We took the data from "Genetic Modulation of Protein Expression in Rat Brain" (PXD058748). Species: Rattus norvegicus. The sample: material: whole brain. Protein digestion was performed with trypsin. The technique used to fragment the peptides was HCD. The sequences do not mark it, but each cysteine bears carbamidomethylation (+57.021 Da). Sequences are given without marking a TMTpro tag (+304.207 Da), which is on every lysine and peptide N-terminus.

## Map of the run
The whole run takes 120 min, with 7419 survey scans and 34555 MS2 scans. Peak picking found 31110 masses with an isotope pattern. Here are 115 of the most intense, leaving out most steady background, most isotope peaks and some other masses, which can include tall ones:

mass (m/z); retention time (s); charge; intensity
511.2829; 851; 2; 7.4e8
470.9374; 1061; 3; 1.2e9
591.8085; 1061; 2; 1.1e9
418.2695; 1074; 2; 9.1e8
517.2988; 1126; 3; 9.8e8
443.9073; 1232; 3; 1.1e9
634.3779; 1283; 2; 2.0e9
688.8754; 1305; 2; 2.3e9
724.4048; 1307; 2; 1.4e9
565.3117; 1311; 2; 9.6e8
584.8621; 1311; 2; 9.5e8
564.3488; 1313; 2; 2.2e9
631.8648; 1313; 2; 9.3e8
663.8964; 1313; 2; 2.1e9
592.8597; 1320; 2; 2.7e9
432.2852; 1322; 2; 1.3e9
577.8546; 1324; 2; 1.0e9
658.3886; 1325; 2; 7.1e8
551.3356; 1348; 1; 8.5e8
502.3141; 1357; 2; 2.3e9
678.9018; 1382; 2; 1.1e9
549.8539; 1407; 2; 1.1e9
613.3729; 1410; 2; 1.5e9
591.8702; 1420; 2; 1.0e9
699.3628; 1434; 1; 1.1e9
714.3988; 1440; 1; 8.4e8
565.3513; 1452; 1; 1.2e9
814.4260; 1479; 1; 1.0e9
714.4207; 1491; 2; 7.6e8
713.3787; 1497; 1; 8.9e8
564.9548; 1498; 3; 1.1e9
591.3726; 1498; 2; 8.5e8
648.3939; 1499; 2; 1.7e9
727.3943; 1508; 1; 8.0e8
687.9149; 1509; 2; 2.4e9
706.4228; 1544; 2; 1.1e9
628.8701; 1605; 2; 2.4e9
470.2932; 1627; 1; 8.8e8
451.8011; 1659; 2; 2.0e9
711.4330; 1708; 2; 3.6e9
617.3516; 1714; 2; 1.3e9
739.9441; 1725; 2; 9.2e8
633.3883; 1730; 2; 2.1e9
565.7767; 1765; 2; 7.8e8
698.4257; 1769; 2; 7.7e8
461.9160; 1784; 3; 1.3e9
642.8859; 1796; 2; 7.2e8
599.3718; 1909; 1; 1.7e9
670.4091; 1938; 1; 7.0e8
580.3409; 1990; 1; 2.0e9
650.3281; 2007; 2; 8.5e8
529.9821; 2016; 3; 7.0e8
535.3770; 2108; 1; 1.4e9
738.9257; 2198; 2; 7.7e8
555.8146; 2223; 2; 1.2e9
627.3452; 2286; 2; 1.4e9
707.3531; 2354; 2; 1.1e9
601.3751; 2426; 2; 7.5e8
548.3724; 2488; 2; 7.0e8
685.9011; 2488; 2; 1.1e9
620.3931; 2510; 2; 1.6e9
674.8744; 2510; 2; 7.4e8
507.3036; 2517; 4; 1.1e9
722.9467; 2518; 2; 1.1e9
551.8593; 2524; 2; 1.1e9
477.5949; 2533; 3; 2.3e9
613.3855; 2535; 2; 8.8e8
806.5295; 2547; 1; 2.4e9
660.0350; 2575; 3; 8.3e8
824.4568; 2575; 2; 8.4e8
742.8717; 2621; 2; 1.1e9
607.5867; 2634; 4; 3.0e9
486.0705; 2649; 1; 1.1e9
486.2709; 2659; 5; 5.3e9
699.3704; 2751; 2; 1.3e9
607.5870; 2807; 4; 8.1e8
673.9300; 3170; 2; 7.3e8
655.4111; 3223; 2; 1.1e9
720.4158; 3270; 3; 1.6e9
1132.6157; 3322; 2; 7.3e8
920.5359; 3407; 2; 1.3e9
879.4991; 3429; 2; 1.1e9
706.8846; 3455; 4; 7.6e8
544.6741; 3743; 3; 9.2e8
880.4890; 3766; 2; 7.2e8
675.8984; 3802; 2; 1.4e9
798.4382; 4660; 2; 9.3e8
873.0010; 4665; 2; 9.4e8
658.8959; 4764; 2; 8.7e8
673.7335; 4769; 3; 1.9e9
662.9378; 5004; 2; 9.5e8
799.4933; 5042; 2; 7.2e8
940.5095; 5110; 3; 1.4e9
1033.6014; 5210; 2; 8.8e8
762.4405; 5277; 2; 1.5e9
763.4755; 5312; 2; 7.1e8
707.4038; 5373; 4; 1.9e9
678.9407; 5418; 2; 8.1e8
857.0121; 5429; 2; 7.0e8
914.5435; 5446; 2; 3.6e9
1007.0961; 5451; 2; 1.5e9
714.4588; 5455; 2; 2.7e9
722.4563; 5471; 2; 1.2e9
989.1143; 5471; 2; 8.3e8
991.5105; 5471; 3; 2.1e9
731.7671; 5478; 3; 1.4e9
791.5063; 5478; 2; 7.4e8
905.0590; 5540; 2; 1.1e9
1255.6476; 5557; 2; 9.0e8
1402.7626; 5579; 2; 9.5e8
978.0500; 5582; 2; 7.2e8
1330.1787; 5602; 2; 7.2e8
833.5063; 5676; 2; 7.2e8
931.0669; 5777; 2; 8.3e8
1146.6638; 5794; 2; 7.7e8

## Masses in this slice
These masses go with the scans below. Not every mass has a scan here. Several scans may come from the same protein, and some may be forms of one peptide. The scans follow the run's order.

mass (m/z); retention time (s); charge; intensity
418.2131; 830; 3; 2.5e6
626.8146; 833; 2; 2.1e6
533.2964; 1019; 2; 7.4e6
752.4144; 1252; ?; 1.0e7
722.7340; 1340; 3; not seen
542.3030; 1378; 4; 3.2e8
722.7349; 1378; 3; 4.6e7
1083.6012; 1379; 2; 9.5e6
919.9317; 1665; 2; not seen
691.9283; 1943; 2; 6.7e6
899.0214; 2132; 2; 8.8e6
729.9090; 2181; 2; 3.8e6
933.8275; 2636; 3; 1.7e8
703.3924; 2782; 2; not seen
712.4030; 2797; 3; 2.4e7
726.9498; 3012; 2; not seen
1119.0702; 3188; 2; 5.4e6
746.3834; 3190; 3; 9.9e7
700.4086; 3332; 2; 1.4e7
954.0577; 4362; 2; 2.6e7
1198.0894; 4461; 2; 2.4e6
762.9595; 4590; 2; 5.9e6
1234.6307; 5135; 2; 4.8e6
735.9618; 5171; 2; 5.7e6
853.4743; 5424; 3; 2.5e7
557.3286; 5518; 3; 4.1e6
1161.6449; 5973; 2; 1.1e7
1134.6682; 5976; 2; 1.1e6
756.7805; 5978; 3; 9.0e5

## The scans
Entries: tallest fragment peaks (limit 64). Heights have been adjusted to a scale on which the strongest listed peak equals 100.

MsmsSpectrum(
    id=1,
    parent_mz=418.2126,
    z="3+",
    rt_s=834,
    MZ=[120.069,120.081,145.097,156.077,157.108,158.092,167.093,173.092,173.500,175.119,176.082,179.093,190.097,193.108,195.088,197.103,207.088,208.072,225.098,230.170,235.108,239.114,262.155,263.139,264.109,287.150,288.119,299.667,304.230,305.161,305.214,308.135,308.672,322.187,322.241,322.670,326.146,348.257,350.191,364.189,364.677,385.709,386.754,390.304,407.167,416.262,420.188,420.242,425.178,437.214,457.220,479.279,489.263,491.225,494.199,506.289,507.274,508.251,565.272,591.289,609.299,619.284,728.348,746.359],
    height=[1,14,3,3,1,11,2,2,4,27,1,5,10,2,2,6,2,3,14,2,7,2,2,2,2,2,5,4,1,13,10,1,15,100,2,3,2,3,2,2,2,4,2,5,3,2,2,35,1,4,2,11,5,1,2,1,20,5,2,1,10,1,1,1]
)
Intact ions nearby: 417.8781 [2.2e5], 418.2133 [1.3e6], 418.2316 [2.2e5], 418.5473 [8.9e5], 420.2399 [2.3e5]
Interpretation: DSHTADFR
ID confidence: near certain, 99%
Protein: RNA binding motif protein 6 (Rbm6, A0A8I6A326)
Annotated peaks: F immonium (120.081) | internal TA-CO (145.097) | y1-H2O (157.108) | y1-NH3 (158.092) | internal TA (173.092) | y1 (175.119) | internal SH-CO (197.103) | internal SH-H2O (207.088) | internal SH (225.098) | internal HT (239.114) | internal TAD (288.119) | y2-NH3 (305.161) | tag ion (305.214) | internal SHT-H2O (308.135) | y2 (322.187) | b3 2+ (322.670) | internal SHT (326.146) | b4-H2O 2+ (364.189) | y6-H2O 2+ (364.677) | y3-NH3 (420.188) | b1 (420.242) | internal HTAD (425.178) | y3 (437.214) | b6-H2O 2+ (457.220) | a2 (479.279) | b2-H2O (489.263) | y4-NH3 (491.225) | b2 (507.274) | y4 (508.251) | y5-H2O (591.289) | y5 (609.299) | y6-H2O (728.348) | y6 (746.359)

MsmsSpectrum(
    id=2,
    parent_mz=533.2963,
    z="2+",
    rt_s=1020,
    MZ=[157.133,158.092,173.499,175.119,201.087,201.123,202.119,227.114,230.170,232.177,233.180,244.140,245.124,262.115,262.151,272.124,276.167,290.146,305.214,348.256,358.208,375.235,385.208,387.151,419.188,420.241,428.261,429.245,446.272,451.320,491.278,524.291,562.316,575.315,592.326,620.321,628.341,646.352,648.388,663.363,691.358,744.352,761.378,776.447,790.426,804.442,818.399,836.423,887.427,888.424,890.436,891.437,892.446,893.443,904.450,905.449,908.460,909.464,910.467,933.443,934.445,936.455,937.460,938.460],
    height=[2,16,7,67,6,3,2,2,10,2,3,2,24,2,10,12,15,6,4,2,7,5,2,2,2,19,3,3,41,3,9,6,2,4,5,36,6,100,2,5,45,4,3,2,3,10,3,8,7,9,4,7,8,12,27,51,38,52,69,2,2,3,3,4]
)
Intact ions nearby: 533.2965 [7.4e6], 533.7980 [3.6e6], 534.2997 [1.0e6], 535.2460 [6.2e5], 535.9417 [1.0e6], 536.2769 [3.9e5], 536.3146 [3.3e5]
Interpretation: DAEALSR
ID confidence: very likely, 95%
Protein: PYM homolog 1, exon junction complex associated factor (Pym1, A0ABK0LHF8)
Annotated peaks: y1-NH3 (158.092) | y1 (175.119) | internal AE (201.087) | internal LS (201.123) | y2-H2O (244.140) | y2-NH3 (245.124) | y2 (262.151) | internal AEA (272.124) | tag ion (305.214) | y3-NH3 (358.208) | y3 (375.235) | internal AEAL (385.208) | b1 (420.241) | y4-H2O (428.261) | y4-NH3 (429.245) | y4 (446.272) | b2 (491.278) | prec-H2O 2+ (524.291) | y5 (575.315) | a3 (592.326) | b3 (620.321) | y6-H2O (628.341) | y6 (646.352) | a4 (663.363) | b4 (691.358) | a5 (776.447) | b5 (804.442)

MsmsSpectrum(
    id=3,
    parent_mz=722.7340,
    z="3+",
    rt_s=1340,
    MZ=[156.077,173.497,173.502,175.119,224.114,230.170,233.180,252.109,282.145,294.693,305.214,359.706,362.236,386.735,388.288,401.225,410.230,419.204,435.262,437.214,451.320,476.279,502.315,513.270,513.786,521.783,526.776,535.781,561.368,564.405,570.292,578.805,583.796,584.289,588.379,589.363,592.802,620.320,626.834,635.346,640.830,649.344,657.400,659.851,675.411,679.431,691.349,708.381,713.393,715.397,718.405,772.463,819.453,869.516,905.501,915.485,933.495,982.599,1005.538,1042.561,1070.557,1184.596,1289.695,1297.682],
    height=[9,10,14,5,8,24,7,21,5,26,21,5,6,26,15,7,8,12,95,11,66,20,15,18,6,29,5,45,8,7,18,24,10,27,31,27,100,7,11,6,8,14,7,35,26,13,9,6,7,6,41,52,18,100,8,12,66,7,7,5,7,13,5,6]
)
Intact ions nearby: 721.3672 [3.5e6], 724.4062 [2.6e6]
Interpretation: GNIETNHNLPPSHK
ID confidence: near certain, 99%
Protein: Isocitrate dehydrogenase [NAD] subunit, mitochondrial (Idh3g, A0A8I6AU67)
Annotated peaks: internal NH-CO (224.114) | internal NH (252.109) | internal PPS (282.145) | y2 2+ (294.693) | tag ion (305.214) | b1 (362.236) | y4 2+ (386.735) | internal PPSH (419.204) | y5 2+ (435.262) | y1 (451.320) | b2 (476.279) | b7-H2O 2+ (526.776) | b7 2+ (535.781) | a3 (561.368) | b8-H2O 2+ (583.796) | b8-NH3 2+ (584.289) | y2 (588.379) | b3 (589.363) | b8 2+ (592.802) | b9-NH3 2+ (640.830) | b9 2+ (649.344) | y3-H2O (657.400) | y3 (675.411) | b4 (718.405) | y4 (772.463) | b5 (819.453) | y5 (869.516) | a6 (905.501) | b6-H2O (915.485) | b6 (933.495) | y6 (982.599) | a7 (1042.561) | b7 (1070.557) | b8 (1184.596) | b9 (1297.682)

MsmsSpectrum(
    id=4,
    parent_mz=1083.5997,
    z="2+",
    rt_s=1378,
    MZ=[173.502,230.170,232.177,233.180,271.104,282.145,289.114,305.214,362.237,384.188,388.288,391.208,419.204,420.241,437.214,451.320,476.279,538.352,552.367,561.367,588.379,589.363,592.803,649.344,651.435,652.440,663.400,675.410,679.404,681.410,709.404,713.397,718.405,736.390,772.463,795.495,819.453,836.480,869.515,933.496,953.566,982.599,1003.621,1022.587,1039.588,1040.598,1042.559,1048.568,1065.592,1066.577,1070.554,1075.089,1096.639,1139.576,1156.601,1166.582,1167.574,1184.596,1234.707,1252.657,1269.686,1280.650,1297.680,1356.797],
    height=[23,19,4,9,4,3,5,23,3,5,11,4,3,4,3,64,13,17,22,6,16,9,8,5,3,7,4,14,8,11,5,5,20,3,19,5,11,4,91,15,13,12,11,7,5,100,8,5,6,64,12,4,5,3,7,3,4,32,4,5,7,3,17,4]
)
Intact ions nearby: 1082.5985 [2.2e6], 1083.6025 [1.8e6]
Same neutral mass as scan 3, at another charge. Shared peaks include scan 3's b9, b9 2+, y1, y2, y3, y4, y5 and y6.
Interpretation: GNIETNHNLPPSHK
ID confidence: near certain, 99%
Protein: Isocitrate dehydrogenase [NAD] subunit, mitochondrial (Idh3g, A0A8I6AU67)
Annotated peaks: internal PPS (282.145) | tag ion (305.214) | b1 (362.237) | internal PPSH (419.204) | y1 (451.320) | b2 (476.279) | a3 (561.367) | y2 (588.379) | b3 (589.363) | b8 2+ (592.803) | b9 2+ (649.344) | y3 (675.410) | b4 (718.405) | y4 (772.463) | b5 (819.453) | y5 (869.515) | b6 (933.496) | y6 (982.599) | a7 (1042.559) | b7 (1070.554) | prec-NH3 2+ (1075.089) | y7 (1096.639) | a8 (1156.601) | b8-H2O (1166.582) | b8-NH3 (1167.574) | b8 (1184.596) | a9 (1269.686) | b9-NH3 (1280.650) | b9 (1297.680)

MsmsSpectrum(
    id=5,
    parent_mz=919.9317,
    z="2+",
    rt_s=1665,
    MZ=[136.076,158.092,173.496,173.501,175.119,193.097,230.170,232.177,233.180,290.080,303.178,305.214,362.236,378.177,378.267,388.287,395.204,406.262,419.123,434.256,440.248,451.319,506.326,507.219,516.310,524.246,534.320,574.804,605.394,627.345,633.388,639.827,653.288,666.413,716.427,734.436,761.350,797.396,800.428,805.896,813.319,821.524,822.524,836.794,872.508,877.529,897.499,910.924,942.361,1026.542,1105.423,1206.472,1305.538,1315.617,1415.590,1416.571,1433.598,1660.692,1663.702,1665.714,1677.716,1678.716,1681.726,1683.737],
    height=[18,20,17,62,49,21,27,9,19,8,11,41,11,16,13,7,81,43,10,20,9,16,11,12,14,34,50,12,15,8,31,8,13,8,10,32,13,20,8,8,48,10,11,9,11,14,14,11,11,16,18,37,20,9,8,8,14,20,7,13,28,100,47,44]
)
Interpretation: TQVTYECEEGYR
ID confidence: near certain, 99%
Protein: C4b-binding protein alpha chain (C4bpa, Q63514)
Annotated peaks: Y immonium (136.076) | y1-NH3 (158.092) | y1 (175.119) | internal EC (290.080) | tag ion (305.214) | y3-NH3 (378.177) | a1 (378.267) | y3 (395.204) | b1 (406.262) | internal ECE (419.123) | a2 (506.326) | y4-NH3 (507.219) | b2-H2O (516.310) | y4 (524.246) | b2 (534.320) | a3 (605.394) | b3 (633.388) | y5 (653.288) | b4-H2O (716.427) | b4 (734.436) | y6 (813.319) | b5 (897.499) | prec-H2O 2+ (910.924) | y7 (942.361) | b6 (1026.542) | y8 (1105.423) | y9 (1206.472) | y10 (1305.538) | b8 (1315.617) | y11-H2O (1415.590) | y11-NH3 (1416.571) | y11 (1433.598)

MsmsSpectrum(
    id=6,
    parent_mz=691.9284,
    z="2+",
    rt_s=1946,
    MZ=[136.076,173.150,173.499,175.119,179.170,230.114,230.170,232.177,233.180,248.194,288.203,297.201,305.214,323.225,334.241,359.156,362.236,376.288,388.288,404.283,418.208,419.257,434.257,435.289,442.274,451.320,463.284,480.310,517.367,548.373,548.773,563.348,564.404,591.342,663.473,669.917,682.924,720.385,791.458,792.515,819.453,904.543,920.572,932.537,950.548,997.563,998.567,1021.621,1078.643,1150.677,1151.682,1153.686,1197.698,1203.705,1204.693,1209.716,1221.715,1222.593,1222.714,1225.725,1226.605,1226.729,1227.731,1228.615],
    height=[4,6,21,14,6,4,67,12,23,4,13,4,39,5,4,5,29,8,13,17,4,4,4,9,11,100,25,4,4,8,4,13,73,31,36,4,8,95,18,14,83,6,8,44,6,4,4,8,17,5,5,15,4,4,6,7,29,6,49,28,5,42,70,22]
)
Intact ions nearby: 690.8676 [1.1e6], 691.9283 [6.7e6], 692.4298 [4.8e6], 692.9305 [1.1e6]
Interpretation: GTQEVLK
ID confidence: near certain, 99%
Protein: Leucine rich repeat containing 40 (Lrrc40, A0A8I6GL58)
Annotated peaks: internal TQ (230.114) | tag ion (305.214) | a1 (334.241) | internal TQE (359.156) | b1 (362.236) | a2 (435.289) | y1 (451.320) | b2 (463.284) | a3 (563.348) | y2 (564.404) | b3 (591.342) | y3 (663.473) | prec-H2O 2+ (682.924) | b4 (720.385) | a5 (791.458) | y4 (792.515) | b5 (819.453) | a6 (904.543) | y5 (920.572) | b6 (932.537) | y6 (1021.621)

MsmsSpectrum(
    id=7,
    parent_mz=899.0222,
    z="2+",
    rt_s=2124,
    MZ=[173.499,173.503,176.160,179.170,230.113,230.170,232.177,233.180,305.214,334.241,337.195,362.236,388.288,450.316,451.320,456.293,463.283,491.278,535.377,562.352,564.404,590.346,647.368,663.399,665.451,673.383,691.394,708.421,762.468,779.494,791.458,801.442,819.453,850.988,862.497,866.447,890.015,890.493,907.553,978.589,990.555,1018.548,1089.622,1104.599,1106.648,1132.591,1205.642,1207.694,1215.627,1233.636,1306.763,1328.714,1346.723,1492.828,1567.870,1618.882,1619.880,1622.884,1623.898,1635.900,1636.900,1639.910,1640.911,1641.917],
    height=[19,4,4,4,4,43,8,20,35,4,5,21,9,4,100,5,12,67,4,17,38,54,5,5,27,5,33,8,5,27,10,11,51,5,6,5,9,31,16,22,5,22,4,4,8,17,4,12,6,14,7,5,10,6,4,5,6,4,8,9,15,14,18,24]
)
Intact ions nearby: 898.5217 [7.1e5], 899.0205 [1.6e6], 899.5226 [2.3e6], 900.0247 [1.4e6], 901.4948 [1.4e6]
Interpretation: GEVTQAQNTLK
ID confidence: near certain, 99%
Protein: Early endosome antigen 1 (Eea1, A0A8I6AIN6)
Annotated peaks: internal TQ (230.113) | tag ion (305.214) | a1 (334.241) | b1 (362.236) | y1 (451.320) | a2 (463.283) | b2 (491.278) | a3 (562.352) | y2 (564.404) | b3 (590.346) | a4 (663.399) | y3 (665.451) | b4-H2O (673.383) | b4 (691.394) | y4-NH3 (762.468) | y4 (779.494) | a5 (791.458) | b5-H2O (801.442) | b5 (819.453) | a6 (862.497) | prec-H2O 2+ (890.015) | b6 (890.493) | y5 (907.553) | y6 (978.589) | a7 (990.555) | b7 (1018.548) | y7-NH3 (1089.622) | a8 (1104.599) | y7 (1106.648) | b8 (1132.591) | a9 (1205.642) | y8 (1207.694) | b9-H2O (1215.627) | b9 (1233.636) | y9 (1306.763) | b10-H2O (1328.714) | b10 (1346.723)

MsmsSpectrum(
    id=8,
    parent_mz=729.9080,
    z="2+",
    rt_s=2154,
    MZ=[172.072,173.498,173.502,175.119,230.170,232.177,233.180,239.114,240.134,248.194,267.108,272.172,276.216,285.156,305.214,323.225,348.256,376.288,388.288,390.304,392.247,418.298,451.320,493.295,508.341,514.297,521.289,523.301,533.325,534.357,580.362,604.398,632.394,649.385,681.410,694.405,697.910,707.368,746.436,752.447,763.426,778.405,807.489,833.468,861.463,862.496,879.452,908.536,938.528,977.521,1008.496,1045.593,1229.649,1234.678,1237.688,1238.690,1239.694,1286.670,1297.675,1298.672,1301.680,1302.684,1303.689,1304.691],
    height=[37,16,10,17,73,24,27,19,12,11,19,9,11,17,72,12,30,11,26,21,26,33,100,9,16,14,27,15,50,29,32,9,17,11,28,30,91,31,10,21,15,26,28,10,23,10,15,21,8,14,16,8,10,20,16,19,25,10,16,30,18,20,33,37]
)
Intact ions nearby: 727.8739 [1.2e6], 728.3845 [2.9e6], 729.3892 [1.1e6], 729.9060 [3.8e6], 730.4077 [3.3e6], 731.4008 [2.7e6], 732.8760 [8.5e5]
Interpretation: SEWATEK
ID confidence: near certain, 99%
Protein: Interleukin-6 receptor subunit beta (Il6st, P40190)
Annotated peaks: tag ion (305.214) | b1 (392.247) | y1 (451.320) | a2 (493.295) | b2 (521.289) | y2 (580.362) | y3 (681.410) | b3 (707.368) | y4 (752.447) | b4 (778.405) | b5 (879.452) | y5 (938.528) | b6 (1008.496)

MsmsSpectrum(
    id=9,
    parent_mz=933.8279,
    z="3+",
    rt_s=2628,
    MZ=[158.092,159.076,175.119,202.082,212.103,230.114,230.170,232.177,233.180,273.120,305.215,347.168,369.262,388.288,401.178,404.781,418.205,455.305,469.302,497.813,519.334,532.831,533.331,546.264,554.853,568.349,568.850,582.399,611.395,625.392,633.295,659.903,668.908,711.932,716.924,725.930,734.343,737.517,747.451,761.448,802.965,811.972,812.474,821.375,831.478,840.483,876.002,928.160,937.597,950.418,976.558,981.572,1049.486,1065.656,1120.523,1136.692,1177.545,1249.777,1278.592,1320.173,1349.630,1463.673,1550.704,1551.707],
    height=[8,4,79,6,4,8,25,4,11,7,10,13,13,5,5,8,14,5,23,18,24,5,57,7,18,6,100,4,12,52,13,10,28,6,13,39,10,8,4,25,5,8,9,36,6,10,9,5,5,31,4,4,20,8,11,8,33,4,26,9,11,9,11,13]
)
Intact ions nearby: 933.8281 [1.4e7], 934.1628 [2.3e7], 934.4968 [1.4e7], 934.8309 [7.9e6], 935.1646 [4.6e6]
Interpretation: KAEGAALSNATGAVESTSQAGDR
ID confidence: near certain, 99%
Protein: Protein kinase C and casein kinase substrate in neurons protein 1 (Pacsin1, Q9Z0W5)
Annotated peaks: y1-NH3 (158.092) | internal TG (159.076) | y1 (175.119) | internal SN (202.082) | internal ATG-H2O (212.103) | internal ATG (230.114) | y2-NH3 (273.120) | tag ion (305.215) | y3 (347.168) | b1 2+ (369.262) | y4-NH3 (401.178) | b2 2+ (404.781) | y4 (418.205) | b3 2+ (469.302) | b4 2+ (497.813) | b5 2+ (533.331) | y5 (546.264) | b6 2+ (568.850) | b7 2+ (625.392) | y6 (633.295) | b8-H2O 2+ (659.903) | b8 2+ (668.908) | b9-H2O 2+ (716.924) | b9 2+ (725.930) | y7 (734.343) | b1 (737.517) | b10 2+ (761.448) | b11-H2O 2+ (802.965) | b11 2+ (811.972) | b11 2+ M+1 (812.474) | y8 (821.375) | b12-H2O 2+ (831.478) | b12 2+ (840.483) | b13 2+ (876.002) | prec-NH3 3+ (928.160) | b3 (937.597) | y9 (950.418) | y10 (1049.486) | b5 (1065.656) | y11 (1120.523) | b6 (1136.692) | y12 (1177.545) | b7 (1249.777) | y13 (1278.592) | y14 (1349.630) | y15 (1463.673) | y16 (1550.704) | y16 M+1 (1551.707)

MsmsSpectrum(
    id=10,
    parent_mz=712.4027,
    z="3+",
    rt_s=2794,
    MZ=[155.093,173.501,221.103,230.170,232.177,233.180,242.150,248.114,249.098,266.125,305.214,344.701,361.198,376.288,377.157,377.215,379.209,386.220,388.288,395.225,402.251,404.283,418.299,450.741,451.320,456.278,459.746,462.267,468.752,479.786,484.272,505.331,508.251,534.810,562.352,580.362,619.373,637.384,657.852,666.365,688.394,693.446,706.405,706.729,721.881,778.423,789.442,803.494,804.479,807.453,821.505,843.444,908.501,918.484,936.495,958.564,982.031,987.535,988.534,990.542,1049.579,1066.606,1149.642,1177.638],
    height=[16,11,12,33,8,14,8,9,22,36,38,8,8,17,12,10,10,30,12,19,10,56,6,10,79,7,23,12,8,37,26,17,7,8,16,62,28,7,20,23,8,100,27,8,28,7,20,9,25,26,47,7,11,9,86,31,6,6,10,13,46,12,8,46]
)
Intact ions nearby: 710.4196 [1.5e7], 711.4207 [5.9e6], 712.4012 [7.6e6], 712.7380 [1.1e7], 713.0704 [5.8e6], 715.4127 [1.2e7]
Interpretation: VTNSTELQHQLEK
ID confidence: near certain, 99%
Protein: Early endosome antigen 1 (Eea1, A0A8I6AIN6)
Annotated peaks: internal LQ (242.150) | internal QH (266.125) | tag ion (305.214) | a1 (376.288) | internal LQH (379.209) | y4-H2O 2+ (402.251) | b1 (404.283) | y1 (451.320) | y5 2+ (479.786) | b2 (505.331) | internal ELQH (508.251) | y6-H2O 2+ (534.810) | y2-H2O (562.352) | y2 (580.362) | b3 (619.373) | b9 2+ (657.852) | b4-H2O (688.394) | y3 (693.446) | b4 (706.405) | prec-NH3 3+ (706.729) | b10 2+ (721.881) | b11 2+ (778.423) | b5-H2O (789.442) | y4-H2O (803.494) | y4-NH3 (804.479) | b5 (807.453) | y4 (821.505) | a6 (908.501) | b6-H2O (918.484) | b6 (936.495) | y5 (958.564) | b7 (1049.579) | a8 (1149.642) | b8 (1177.638)

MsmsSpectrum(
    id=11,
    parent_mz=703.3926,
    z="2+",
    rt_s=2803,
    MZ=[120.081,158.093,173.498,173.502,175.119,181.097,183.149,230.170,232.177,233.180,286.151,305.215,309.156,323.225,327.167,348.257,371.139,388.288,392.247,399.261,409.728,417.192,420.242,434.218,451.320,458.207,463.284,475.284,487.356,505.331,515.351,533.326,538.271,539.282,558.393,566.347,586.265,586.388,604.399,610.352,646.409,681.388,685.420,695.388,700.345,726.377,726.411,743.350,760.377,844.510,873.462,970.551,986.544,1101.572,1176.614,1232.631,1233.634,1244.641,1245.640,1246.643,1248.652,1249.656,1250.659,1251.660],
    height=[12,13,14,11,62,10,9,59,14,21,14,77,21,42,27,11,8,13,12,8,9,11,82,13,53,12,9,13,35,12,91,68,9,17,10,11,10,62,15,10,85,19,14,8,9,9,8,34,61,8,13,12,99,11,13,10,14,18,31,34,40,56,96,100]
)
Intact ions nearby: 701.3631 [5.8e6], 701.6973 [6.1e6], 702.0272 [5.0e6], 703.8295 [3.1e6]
Interpretation: DIIPTQMQR
ID confidence: near certain, 99%
Protein: Rho guanine nucleotide exchange factor 12 (Arhgef12, Q5BMA6)
Annotated peaks: y1-NH3 (158.093) | y1 (175.119) | y2-NH3 (286.151) | tag ion (305.215) | internal PTQ-H2O (309.156) | internal PTQ (327.167) | a1 (392.247) | y3-NH3 (417.192) | b1 (420.242) | y3 (434.218) | internal PTQM (458.207) | a2 (505.331) | b2 (533.326) | internal PTQMQ (586.265) | b3 (646.409) | y6-NH3 (743.350) | y6 (760.377) | b5 (844.510) | y7 (873.462) | y8 (986.544)

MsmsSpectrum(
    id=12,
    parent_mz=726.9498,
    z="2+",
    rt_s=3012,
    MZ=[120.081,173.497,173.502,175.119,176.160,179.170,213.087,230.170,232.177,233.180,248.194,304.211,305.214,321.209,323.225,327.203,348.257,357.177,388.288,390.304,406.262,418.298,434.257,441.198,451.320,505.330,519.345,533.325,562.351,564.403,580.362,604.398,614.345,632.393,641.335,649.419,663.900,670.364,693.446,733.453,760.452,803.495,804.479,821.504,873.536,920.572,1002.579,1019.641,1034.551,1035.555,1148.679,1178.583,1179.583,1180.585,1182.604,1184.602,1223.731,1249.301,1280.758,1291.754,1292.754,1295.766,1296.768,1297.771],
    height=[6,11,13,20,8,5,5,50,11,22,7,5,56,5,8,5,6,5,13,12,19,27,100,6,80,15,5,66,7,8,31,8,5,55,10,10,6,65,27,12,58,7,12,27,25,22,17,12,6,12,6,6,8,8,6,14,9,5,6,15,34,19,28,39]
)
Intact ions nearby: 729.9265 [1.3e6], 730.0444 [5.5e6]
Interpretation: EVVQLEK
ID confidence: near certain, 98%
Protein: Netrin receptor UNC5A (Unc5a, O08721)
Annotated peaks: tag ion (305.214) | internal VVQ (327.203) | a1 (406.262) | b1 (434.257) | y1 (451.320) | a2 (505.330) | b2 (533.325) | y2-H2O (562.351) | y2 (580.362) | a3 (604.398) | b3 (632.393) | y3 (693.446) | b4 (760.452) | y4-H2O (803.495) | y4-NH3 (804.479) | y4 (821.504) | b5 (873.536) | y5 (920.572) | b6 (1002.579) | y6 (1019.641)

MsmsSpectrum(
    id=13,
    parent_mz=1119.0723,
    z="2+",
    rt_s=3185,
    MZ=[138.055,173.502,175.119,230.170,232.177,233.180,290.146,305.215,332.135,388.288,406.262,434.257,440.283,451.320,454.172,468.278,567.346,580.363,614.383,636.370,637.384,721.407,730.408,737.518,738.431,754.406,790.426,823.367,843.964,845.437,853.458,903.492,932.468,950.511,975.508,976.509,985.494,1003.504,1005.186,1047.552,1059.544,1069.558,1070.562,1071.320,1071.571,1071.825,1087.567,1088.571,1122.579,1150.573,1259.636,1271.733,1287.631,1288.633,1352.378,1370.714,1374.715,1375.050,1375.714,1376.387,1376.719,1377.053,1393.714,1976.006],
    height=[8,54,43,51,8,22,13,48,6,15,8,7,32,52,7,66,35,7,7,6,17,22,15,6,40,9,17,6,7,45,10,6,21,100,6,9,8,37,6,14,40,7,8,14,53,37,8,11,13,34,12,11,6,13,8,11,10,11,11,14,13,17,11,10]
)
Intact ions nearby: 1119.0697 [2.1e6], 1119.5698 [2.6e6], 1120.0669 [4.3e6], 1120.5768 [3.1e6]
Interpretation: YVYDSAFHPDTGEK
ID confidence: near certain, 99%
Protein: Sideroflexin-3 (Sfxn3, Q9JHY2)
Annotated peaks: tag ion (305.215) | a1 (440.283) | y1 (451.320) | b1 (468.278) | b2 (567.346) | y2 (580.363) | y3 (637.384) | y4-NH3 (721.407) | b3 (730.408) | y4 (738.431) | b4 (845.437) | y5 (853.458) | b5 (932.468) | y6 (950.511) | a6 (975.508) | b6-H2O (985.494) | b6 (1003.504) | y7-H2O (1069.558) | y7-H2O M+1 (1070.562) | y7 (1087.567) | y7 M+1 (1088.571) | a7 (1122.579) | b7 (1150.573) | a8 (1259.636) | b8 (1287.631)

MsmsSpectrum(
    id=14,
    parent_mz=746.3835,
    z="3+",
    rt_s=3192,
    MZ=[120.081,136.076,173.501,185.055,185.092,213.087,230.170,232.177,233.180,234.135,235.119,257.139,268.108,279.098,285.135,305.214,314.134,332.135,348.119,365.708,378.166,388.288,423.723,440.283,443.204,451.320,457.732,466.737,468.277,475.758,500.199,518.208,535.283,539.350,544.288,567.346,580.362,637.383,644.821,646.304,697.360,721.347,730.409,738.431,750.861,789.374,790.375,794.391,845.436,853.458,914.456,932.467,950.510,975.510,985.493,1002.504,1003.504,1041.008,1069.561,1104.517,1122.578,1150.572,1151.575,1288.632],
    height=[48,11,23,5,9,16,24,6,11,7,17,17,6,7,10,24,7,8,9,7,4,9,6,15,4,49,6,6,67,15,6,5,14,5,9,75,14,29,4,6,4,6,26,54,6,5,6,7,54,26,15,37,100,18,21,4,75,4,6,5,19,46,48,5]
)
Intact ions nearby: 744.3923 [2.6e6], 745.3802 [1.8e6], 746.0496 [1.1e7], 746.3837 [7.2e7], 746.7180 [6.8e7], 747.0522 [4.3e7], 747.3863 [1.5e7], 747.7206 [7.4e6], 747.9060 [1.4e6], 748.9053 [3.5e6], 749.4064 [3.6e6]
Same neutral mass as scan 13, at another charge and at about the same time. Recurring here: scan 13's b6, b7, y1, y2, y3, y4, y5 and y6.
Interpretation: YVYDSAFHPDTGEK
ID confidence: near certain, 99%
Protein: Sideroflexin-3 (Sfxn3, Q9JHY2)
Annotated peaks: F immonium (120.081) | Y immonium (136.076) | internal PD-CO (185.092) | internal PD (213.087) | internal HP (235.119) | internal FH-CO (257.139) | internal YD (279.098) | internal FH (285.135) | tag ion (305.214) | internal PDT (314.134) | internal VYD (378.166) | a1 (440.283) | internal SAFH (443.204) | y1 (451.320) | b1 (468.277) | y6 2+ (475.758) | internal PDTGE (500.199) | y7-H2O 2+ (535.283) | a2 (539.350) | y7 2+ (544.288) | b2 (567.346) | y2 (580.362) | y3 (637.383) | b3 (730.409) | y4 (738.431) | b4 (845.436) | y5 (853.458) | b5-H2O (914.456) | b5 (932.467) | y6 (950.510) | a6 (975.510) | b6-H2O (985.493) | b6 (1003.504) | y7-H2O (1069.561) | a7 (1122.578) | b7 (1150.572) | b7 M+1 (1151.575)

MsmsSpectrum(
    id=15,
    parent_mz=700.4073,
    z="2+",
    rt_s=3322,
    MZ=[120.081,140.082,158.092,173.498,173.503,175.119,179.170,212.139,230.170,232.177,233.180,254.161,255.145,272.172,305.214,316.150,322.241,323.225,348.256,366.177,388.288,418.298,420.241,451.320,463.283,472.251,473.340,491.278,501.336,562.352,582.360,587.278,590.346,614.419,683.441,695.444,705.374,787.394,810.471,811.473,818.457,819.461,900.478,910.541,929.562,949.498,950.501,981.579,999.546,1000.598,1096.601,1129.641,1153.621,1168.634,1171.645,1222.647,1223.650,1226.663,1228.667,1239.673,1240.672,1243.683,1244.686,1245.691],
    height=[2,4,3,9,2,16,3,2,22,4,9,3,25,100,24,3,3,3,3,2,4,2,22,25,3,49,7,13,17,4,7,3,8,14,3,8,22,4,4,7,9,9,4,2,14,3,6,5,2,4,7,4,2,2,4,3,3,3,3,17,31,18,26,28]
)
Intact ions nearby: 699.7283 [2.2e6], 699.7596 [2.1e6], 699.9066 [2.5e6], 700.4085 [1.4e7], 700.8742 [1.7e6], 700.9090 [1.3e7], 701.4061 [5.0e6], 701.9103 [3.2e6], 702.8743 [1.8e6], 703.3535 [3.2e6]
Interpretation: DAVDLMK
ID confidence: near certain, 99%
Protein: Biphenyl hydrolase like (Bphl, F7FBS0)
Annotated peaks: tag ion (305.214) | b1 (420.241) | y1 (451.320) | a2 (463.283) | b2 (491.278) | a3 (562.352) | y2 (582.360) | b3 (590.346) | y3 (695.444) | b4 (705.374) | y4 (810.471) | b5 (818.457) | b6 (949.498)

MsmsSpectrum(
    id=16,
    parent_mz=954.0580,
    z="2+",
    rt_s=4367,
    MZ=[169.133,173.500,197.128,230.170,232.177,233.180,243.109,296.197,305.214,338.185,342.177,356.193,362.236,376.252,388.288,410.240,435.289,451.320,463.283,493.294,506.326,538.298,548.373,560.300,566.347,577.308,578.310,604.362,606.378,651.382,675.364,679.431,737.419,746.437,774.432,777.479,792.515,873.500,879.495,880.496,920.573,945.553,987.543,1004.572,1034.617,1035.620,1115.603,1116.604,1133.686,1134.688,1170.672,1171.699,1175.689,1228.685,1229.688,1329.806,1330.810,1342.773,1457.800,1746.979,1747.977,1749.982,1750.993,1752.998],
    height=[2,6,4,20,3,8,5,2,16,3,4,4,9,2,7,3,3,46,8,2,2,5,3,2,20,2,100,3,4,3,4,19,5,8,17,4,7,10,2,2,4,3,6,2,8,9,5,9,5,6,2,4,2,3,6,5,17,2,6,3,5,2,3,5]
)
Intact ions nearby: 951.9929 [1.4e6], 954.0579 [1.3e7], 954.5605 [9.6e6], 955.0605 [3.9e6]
Interpretation: GTDPVVNQIIDK
ID confidence: near certain, 99%
Protein: Glypican 5 (Gpc5, A0ABK0LRH5)
Annotated peaks: internal PV-CO (169.133) | internal PV (197.128) | internal NQ (243.109) | internal PVV (296.197) | tag ion (305.214) | internal VNQ (342.177) | internal NQI (356.193) | b1 (362.236) | internal PVVN (410.240) | a2 (435.289) | y1 (451.320) | b2 (463.283) | internal PVVNQ (538.298) | b3-H2O (560.300) | y2 (566.347) | b3 (578.310) | internal PVVNQI (651.382) | b4 (675.364) | y3 (679.431) | a5 (746.437) | b5 (774.432) | y4 (792.515) | b6 (873.500) | y5 (920.573) | prec-NH3 2+ (945.553) | b7 (987.543) | y6 (1034.617) | y6 M+1 (1035.620) | b8 (1115.603) | y7 (1133.686) | y7 M+1 (1134.688) | b9 (1228.685) | y9 (1329.806)

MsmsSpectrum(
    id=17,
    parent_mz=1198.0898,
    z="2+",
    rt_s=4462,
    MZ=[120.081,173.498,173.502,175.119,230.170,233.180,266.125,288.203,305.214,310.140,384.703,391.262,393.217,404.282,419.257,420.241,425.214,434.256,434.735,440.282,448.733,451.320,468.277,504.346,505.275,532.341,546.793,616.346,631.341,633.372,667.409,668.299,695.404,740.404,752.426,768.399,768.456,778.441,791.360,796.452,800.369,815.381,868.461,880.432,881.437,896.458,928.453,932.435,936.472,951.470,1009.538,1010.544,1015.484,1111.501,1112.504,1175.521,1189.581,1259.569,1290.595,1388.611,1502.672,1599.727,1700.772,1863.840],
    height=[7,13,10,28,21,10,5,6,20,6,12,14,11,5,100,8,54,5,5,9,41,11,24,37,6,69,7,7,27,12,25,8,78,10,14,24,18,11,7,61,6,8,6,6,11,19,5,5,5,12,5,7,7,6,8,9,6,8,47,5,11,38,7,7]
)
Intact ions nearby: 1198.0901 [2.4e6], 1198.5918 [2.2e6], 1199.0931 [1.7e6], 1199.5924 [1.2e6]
Interpretation: NIYTPPDSSTSFIQDYSR
ID confidence: near certain, 99%
Protein: Teneurin transmembrane protein 1 (Tenm1, A0ABK0LR19)
Annotated peaks: F immonium (120.081) | y1 (175.119) | tag ion (305.214) | internal PPD (310.140) | a1 (391.262) | b1 (419.257) | y3 (425.214) | a2 (504.346) | b2 (532.341) | a3 (667.409) | y5 (668.299) | b3 (695.404) | a4 (768.456) | b4-H2O (778.441) | y14-H2O 2+ (791.360) | b4 (796.452) | y14 2+ (800.369) | y7 (928.453) | y8 (1015.484) | prec-NH3 2+ (1189.581) | y11 (1290.595) | y13 (1502.672) | y14 (1599.727) | y15 (1700.772) | y16 (1863.840)

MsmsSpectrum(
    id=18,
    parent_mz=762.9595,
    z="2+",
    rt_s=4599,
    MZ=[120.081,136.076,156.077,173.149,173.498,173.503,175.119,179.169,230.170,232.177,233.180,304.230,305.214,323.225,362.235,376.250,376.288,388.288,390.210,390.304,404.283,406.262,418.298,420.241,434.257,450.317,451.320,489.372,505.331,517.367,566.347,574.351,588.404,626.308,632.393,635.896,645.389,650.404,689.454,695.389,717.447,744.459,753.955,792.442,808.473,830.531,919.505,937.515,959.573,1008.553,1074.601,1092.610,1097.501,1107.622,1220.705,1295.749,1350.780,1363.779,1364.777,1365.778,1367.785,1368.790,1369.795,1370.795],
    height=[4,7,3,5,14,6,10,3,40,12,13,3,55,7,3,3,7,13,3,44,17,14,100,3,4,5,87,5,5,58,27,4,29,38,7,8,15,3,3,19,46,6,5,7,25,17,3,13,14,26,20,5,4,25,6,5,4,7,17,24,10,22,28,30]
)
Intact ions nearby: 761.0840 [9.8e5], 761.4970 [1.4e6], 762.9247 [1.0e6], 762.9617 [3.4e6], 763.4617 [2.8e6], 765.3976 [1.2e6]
Interpretation: IVAELEDK
ID confidence: near certain, 99%
Protein: von Willebrand factor A domain-containing protein 5A (Vwa5al1, D4A1U8)
Annotated peaks: tag ion (305.214) | a1 (390.304) | b1 (418.298) | y1 (451.320) | a2 (489.372) | b2 (517.367) | y2 (566.347) | b3 (588.404) | a4 (689.454) | y3 (695.389) | b4 (717.447) | prec-H2O 2+ (753.955) | y4 (808.473) | b5 (830.531) | y5-H2O (919.505) | y5 (937.515) | b6 (959.573) | y6 (1008.553) | b7 (1074.601) | y7 (1107.622)

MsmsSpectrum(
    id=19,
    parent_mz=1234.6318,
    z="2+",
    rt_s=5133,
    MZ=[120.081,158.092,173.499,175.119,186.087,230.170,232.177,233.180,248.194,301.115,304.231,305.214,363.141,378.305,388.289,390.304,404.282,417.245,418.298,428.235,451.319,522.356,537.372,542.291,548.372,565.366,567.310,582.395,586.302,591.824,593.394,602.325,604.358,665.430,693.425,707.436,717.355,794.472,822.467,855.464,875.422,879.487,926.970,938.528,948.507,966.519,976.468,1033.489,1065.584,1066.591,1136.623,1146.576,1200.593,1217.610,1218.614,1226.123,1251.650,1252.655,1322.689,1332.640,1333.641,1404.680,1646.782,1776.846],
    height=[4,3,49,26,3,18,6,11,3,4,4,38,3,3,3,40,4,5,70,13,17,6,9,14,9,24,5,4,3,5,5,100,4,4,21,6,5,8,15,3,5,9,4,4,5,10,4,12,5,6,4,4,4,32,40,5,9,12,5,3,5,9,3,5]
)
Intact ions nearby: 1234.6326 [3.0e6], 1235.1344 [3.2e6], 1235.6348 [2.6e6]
Interpretation: LFQEGSVADALGTGTDGQIER
ID confidence: near certain, 99%
Protein: Interleukin-6 receptor subunit beta (Il6st, P40190)
Annotated peaks: F immonium (120.081) | y1-NH3 (158.092) | y1 (175.119) | internal GQ (186.087) | internal DGQ (301.115) | tag ion (305.214) | a1 (390.304) | y3 (417.245) | b1 (418.298) | a2 (537.372) | b2 (565.366) | y5 (602.325) | a3 (665.430) | b3 (693.425) | y6 (717.355) | a4 (794.472) | b4 (822.467) | y8 (875.422) | b5 (879.487) | a6 (938.528) | b6-H2O (948.507) | b6 (966.519) | y9 (976.468) | y10 (1033.489) | b7 (1065.584) | b7 M+1 (1066.591) | b8 (1136.623) | y11 (1146.576) | y12-NH3 (1200.593) | y12 (1217.610) | y12 M+1 (1218.614) | prec-NH3 2+ (1226.123) | b9 (1251.650) | b9 M+1 (1252.655) | b10 (1322.689) | y13 (1332.640) | y13 M+1 (1333.641) | y17 (1646.782)

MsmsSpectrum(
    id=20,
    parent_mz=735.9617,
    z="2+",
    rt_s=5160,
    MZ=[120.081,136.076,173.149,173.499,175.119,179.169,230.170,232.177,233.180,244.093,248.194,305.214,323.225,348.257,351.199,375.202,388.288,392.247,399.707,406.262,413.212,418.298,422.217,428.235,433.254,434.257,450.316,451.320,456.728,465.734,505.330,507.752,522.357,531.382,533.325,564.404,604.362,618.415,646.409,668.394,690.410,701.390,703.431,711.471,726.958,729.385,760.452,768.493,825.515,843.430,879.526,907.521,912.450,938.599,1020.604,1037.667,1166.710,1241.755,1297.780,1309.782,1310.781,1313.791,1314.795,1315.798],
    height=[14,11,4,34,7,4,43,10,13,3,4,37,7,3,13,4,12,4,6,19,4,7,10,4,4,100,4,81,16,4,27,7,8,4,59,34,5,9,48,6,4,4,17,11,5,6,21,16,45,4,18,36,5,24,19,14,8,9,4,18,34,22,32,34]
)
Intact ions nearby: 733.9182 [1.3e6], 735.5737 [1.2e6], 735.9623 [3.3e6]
Interpretation: EVLGGFLK
ID confidence: near certain, 99%
Protein: Sorting nexin (Snx32, F1LU14)
Annotated peaks: F immonium (120.081) | tag ion (305.214) | internal LGGF (375.202) | a1 (406.262) | b1 (434.257) | y1 (451.320) | a2 (505.330) | b2 (533.325) | y2 (564.404) | a3 (618.415) | b3 (646.409) | b4 (703.431) | y3 (711.471) | prec-H2O 2+ (726.958) | b5 (760.452) | y4 (768.493) | y5 (825.515) | a6 (879.526) | b6 (907.521) | y6 (938.599) | b7 (1020.604) | y7 (1037.667)

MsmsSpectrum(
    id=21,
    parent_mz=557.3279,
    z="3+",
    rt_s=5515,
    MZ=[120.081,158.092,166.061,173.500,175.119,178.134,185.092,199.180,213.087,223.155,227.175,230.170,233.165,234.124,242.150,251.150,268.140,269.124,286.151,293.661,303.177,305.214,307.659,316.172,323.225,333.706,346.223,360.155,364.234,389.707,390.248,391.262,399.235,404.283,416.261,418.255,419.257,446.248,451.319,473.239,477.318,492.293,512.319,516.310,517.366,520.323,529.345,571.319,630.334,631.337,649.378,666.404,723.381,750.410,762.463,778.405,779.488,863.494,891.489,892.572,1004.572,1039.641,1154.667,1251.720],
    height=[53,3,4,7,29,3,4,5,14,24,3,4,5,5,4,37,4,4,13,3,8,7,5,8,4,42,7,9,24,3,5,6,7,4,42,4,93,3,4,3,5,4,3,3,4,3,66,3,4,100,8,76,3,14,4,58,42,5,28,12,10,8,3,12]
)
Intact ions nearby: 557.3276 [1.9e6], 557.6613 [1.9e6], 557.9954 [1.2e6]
Interpretation: NPDFLLHIIQR
ID confidence: near certain, 99%
Protein: Integrator complex subunit 1 (Ints1, F1M8D7)
Annotated peaks: F immonium (120.081) | y1-NH3 (158.092) | y1 (175.119) | internal PD-CO (185.092) | internal LL-CO (199.180) | internal PD (213.087) | internal LH-CO (223.155) | internal LL (227.175) | internal IQ (242.150) | internal LH (251.150) | y2-NH3 (286.151) | y2 (303.177) | tag ion (305.214) | y5 2+ (333.706) | internal PDF (360.155) | internal LLH (364.234) | y6 2+ (390.248) | a1 (391.262) | y3-NH3 (399.235) | y3 (416.261) | b1 (419.257) | internal PDFL (473.239) | internal LLHI (477.318) | internal HIIQ (492.293) | y4-NH3 (512.319) | b2 (516.310) | y8 2+ (520.323) | y4 (529.345) | b7 2+ (571.319) | b3 (631.337) | y5-NH3 (649.378) | y5 (666.404) | internal PDFLLH (723.381) | a4 (750.410) | y6-NH3 (762.463) | b4 (778.405) | y6 (779.488) | a5 (863.494) | b5 (891.489) | y7 (892.572) | b6 (1004.572) | y8 (1039.641) | y9 (1154.667) | y10 (1251.720)

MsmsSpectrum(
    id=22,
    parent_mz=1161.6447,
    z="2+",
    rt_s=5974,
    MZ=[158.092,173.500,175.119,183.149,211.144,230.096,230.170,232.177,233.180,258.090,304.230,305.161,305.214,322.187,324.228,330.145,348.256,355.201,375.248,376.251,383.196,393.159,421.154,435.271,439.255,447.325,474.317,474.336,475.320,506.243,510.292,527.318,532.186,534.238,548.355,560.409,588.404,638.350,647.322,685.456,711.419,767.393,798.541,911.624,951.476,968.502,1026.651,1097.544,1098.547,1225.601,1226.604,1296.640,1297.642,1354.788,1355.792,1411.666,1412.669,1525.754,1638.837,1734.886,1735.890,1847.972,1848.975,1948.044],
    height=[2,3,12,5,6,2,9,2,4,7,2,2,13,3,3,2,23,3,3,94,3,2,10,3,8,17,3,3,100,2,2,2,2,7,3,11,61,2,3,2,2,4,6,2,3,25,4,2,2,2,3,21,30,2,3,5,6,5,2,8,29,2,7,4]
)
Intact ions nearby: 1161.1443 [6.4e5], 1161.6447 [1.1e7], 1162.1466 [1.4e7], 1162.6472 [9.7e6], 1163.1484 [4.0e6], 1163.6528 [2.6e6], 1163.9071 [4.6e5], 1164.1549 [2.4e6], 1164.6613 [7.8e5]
Interpretation: AVLPLLDAQEPCYLLFR
ID confidence: near certain, 99%
Protein: Twinfilin actin-binding protein 2 (Twf2, B0BMY7)
Annotated peaks: y1-NH3 (158.092) | y1 (175.119) | internal LP-CO (183.149) | internal LP (211.144) | internal PC-CO (230.096) | internal PC (258.090) | y2-NH3 (305.161) | tag ion (305.214) | y2 (322.187) | internal LPL (324.228) | a1 (348.256) | b1 (376.251) | internal PCY (421.154) | y3 (435.271) | internal PLLD (439.255) | a2 (447.325) | b2 (475.320) | internal PLLDA (510.292) | internal PCYL (534.238) | y4 (548.355) | a3 (560.409) | b3 (588.404) | internal PLLDAQ (638.350) | internal PCYLL (647.322) | b4 (685.456) | y5 (711.419) | b5 (798.541) | b6 (911.624) | y7-NH3 (951.476) | y7 (968.502) | b7 (1026.651) | y8 (1097.544) | y8 M+1 (1098.547) | y9 (1225.601) | y9 M+1 (1226.604) | y10 (1296.640) | y10 M+1 (1297.642) | b10 (1354.788) | b10 M+1 (1355.792) | y11 (1411.666) | y11 M+1 (1412.669) | y14 (1734.886) | y15 (1847.972)

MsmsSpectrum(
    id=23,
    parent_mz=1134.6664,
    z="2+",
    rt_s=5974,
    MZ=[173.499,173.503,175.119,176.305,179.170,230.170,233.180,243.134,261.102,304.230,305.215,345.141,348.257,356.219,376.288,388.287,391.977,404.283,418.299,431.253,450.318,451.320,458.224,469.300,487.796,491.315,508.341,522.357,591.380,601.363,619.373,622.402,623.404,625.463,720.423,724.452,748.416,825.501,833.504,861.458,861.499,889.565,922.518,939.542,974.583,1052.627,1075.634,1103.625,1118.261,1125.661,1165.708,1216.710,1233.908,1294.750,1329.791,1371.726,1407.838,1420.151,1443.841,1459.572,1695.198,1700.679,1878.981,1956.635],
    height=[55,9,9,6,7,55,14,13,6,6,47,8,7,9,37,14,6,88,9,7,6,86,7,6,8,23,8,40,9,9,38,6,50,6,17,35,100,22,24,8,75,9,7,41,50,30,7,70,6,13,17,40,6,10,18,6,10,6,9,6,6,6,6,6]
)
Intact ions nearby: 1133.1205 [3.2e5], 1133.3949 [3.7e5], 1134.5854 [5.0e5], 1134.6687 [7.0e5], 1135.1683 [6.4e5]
Interpretation: VSQEILELLNTTTAK
ID confidence: near certain, 99%
Protein: mRNA m(6)A methyltransferase (Mettl3, Q4V8G6)
Annotated peaks: internal EI (243.134) | tag ion (305.215) | internal SQE (345.141) | internal EIL (356.219) | a1 (376.288) | b1 (404.283) | y1 (451.320) | internal SQEI (458.224) | internal ILEL (469.300) | b2 (491.315) | y2 (522.357) | a3 (591.380) | b3-H2O (601.363) | b3 (619.373) | y3 (623.404) | a4 (720.423) | y4 (724.452) | b4 (748.416) | y5 (825.501) | a5 (833.504) | b5 (861.499) | y6-NH3 (922.518) | y6 (939.542) | b6 (974.583) | y7 (1052.627) | a7 (1075.634) | b7 (1103.625) | prec-H2O 2+ (1125.661) | y8 (1165.708) | b8 (1216.710) | y9 (1294.750) | b9 (1329.791) | y10 (1407.838) | b10 (1443.841)

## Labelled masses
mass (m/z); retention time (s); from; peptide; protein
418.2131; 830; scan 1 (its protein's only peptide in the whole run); DSHTADFR; Rbm6 (rests on one peptide)
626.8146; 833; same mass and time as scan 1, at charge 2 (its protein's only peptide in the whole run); DSHTADFR; Rbm6 (rests on one peptide)
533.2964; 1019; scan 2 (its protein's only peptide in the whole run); DAEALSR; Pym1 (rests on one peptide)
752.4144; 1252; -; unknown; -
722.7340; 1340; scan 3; GNIETNHNLPPSHK; Idh3g
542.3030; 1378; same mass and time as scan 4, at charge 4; GNIETNHNLPPSHK; Idh3g
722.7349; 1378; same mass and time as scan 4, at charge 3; GNIETNHNLPPSHK; Idh3g
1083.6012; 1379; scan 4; GNIETNHNLPPSHK; Idh3g
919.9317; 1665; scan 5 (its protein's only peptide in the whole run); TQVTYECEEGYR; C4bpa (rests on one peptide)
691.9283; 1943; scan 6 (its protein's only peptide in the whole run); GTQEVLK; Lrrc40 (rests on one peptide)
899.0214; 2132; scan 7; GEVTQAQNTLK; Eea1
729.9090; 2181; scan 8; SEWATEK; Il6st
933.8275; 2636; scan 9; KAEGAALSNATGAVESTSQAGDR; Pacsin1
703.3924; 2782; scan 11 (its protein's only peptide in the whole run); DIIPTQMQR; Arhgef12 (rests on one peptide)
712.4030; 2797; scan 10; VTNSTELQHQLEK; Eea1
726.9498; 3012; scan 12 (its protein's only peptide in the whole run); EVVQLEK; Unc5a (rests on one peptide)
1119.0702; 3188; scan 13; YVYDSAFHPDTGEK; Sfxn3
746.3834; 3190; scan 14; YVYDSAFHPDTGEK; Sfxn3
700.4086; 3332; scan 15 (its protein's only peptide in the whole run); DAVDLMK; Bphl (rests on one peptide)
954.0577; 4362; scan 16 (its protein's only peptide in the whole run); GTDPVVNQIIDK; Gpc5 (rests on one peptide)
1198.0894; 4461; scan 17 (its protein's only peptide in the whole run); NIYTPPDSSTSFIQDYSR; Tenm1 (rests on one peptide)
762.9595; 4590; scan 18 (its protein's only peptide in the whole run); IVAELEDK; Vwa5al1 (rests on one peptide)
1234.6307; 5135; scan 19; LFQEGSVADALGTGTDGQIER; Il6st
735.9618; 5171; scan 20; EVLGGFLK; Snx32
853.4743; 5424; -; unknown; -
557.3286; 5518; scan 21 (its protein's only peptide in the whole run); NPDFLLHIIQR; Ints1 (rests on one peptide)
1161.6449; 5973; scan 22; AVLPLLDAQEPCYLLFR; Twf2
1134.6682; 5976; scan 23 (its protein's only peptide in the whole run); VSQEILELLNTTTAK; Mettl3 (rests on one peptide)
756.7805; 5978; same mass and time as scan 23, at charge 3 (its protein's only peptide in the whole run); VSQEILELLNTTTAK; Mettl3 (rests on one peptide)

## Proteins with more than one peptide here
- Scans 7 and 10: 2 peptides of Early endosome antigen 1 (Eea1, A0A8I6AIN6). These scans cover residues 620-632 and 1085-1095 of its 1558 residues.
- Scans 8 and 19: 2 peptides of Interleukin-6 receptor subunit beta (Il6st, P40190). These scans cover residues 162-168 and 867-887 of its 918 residues.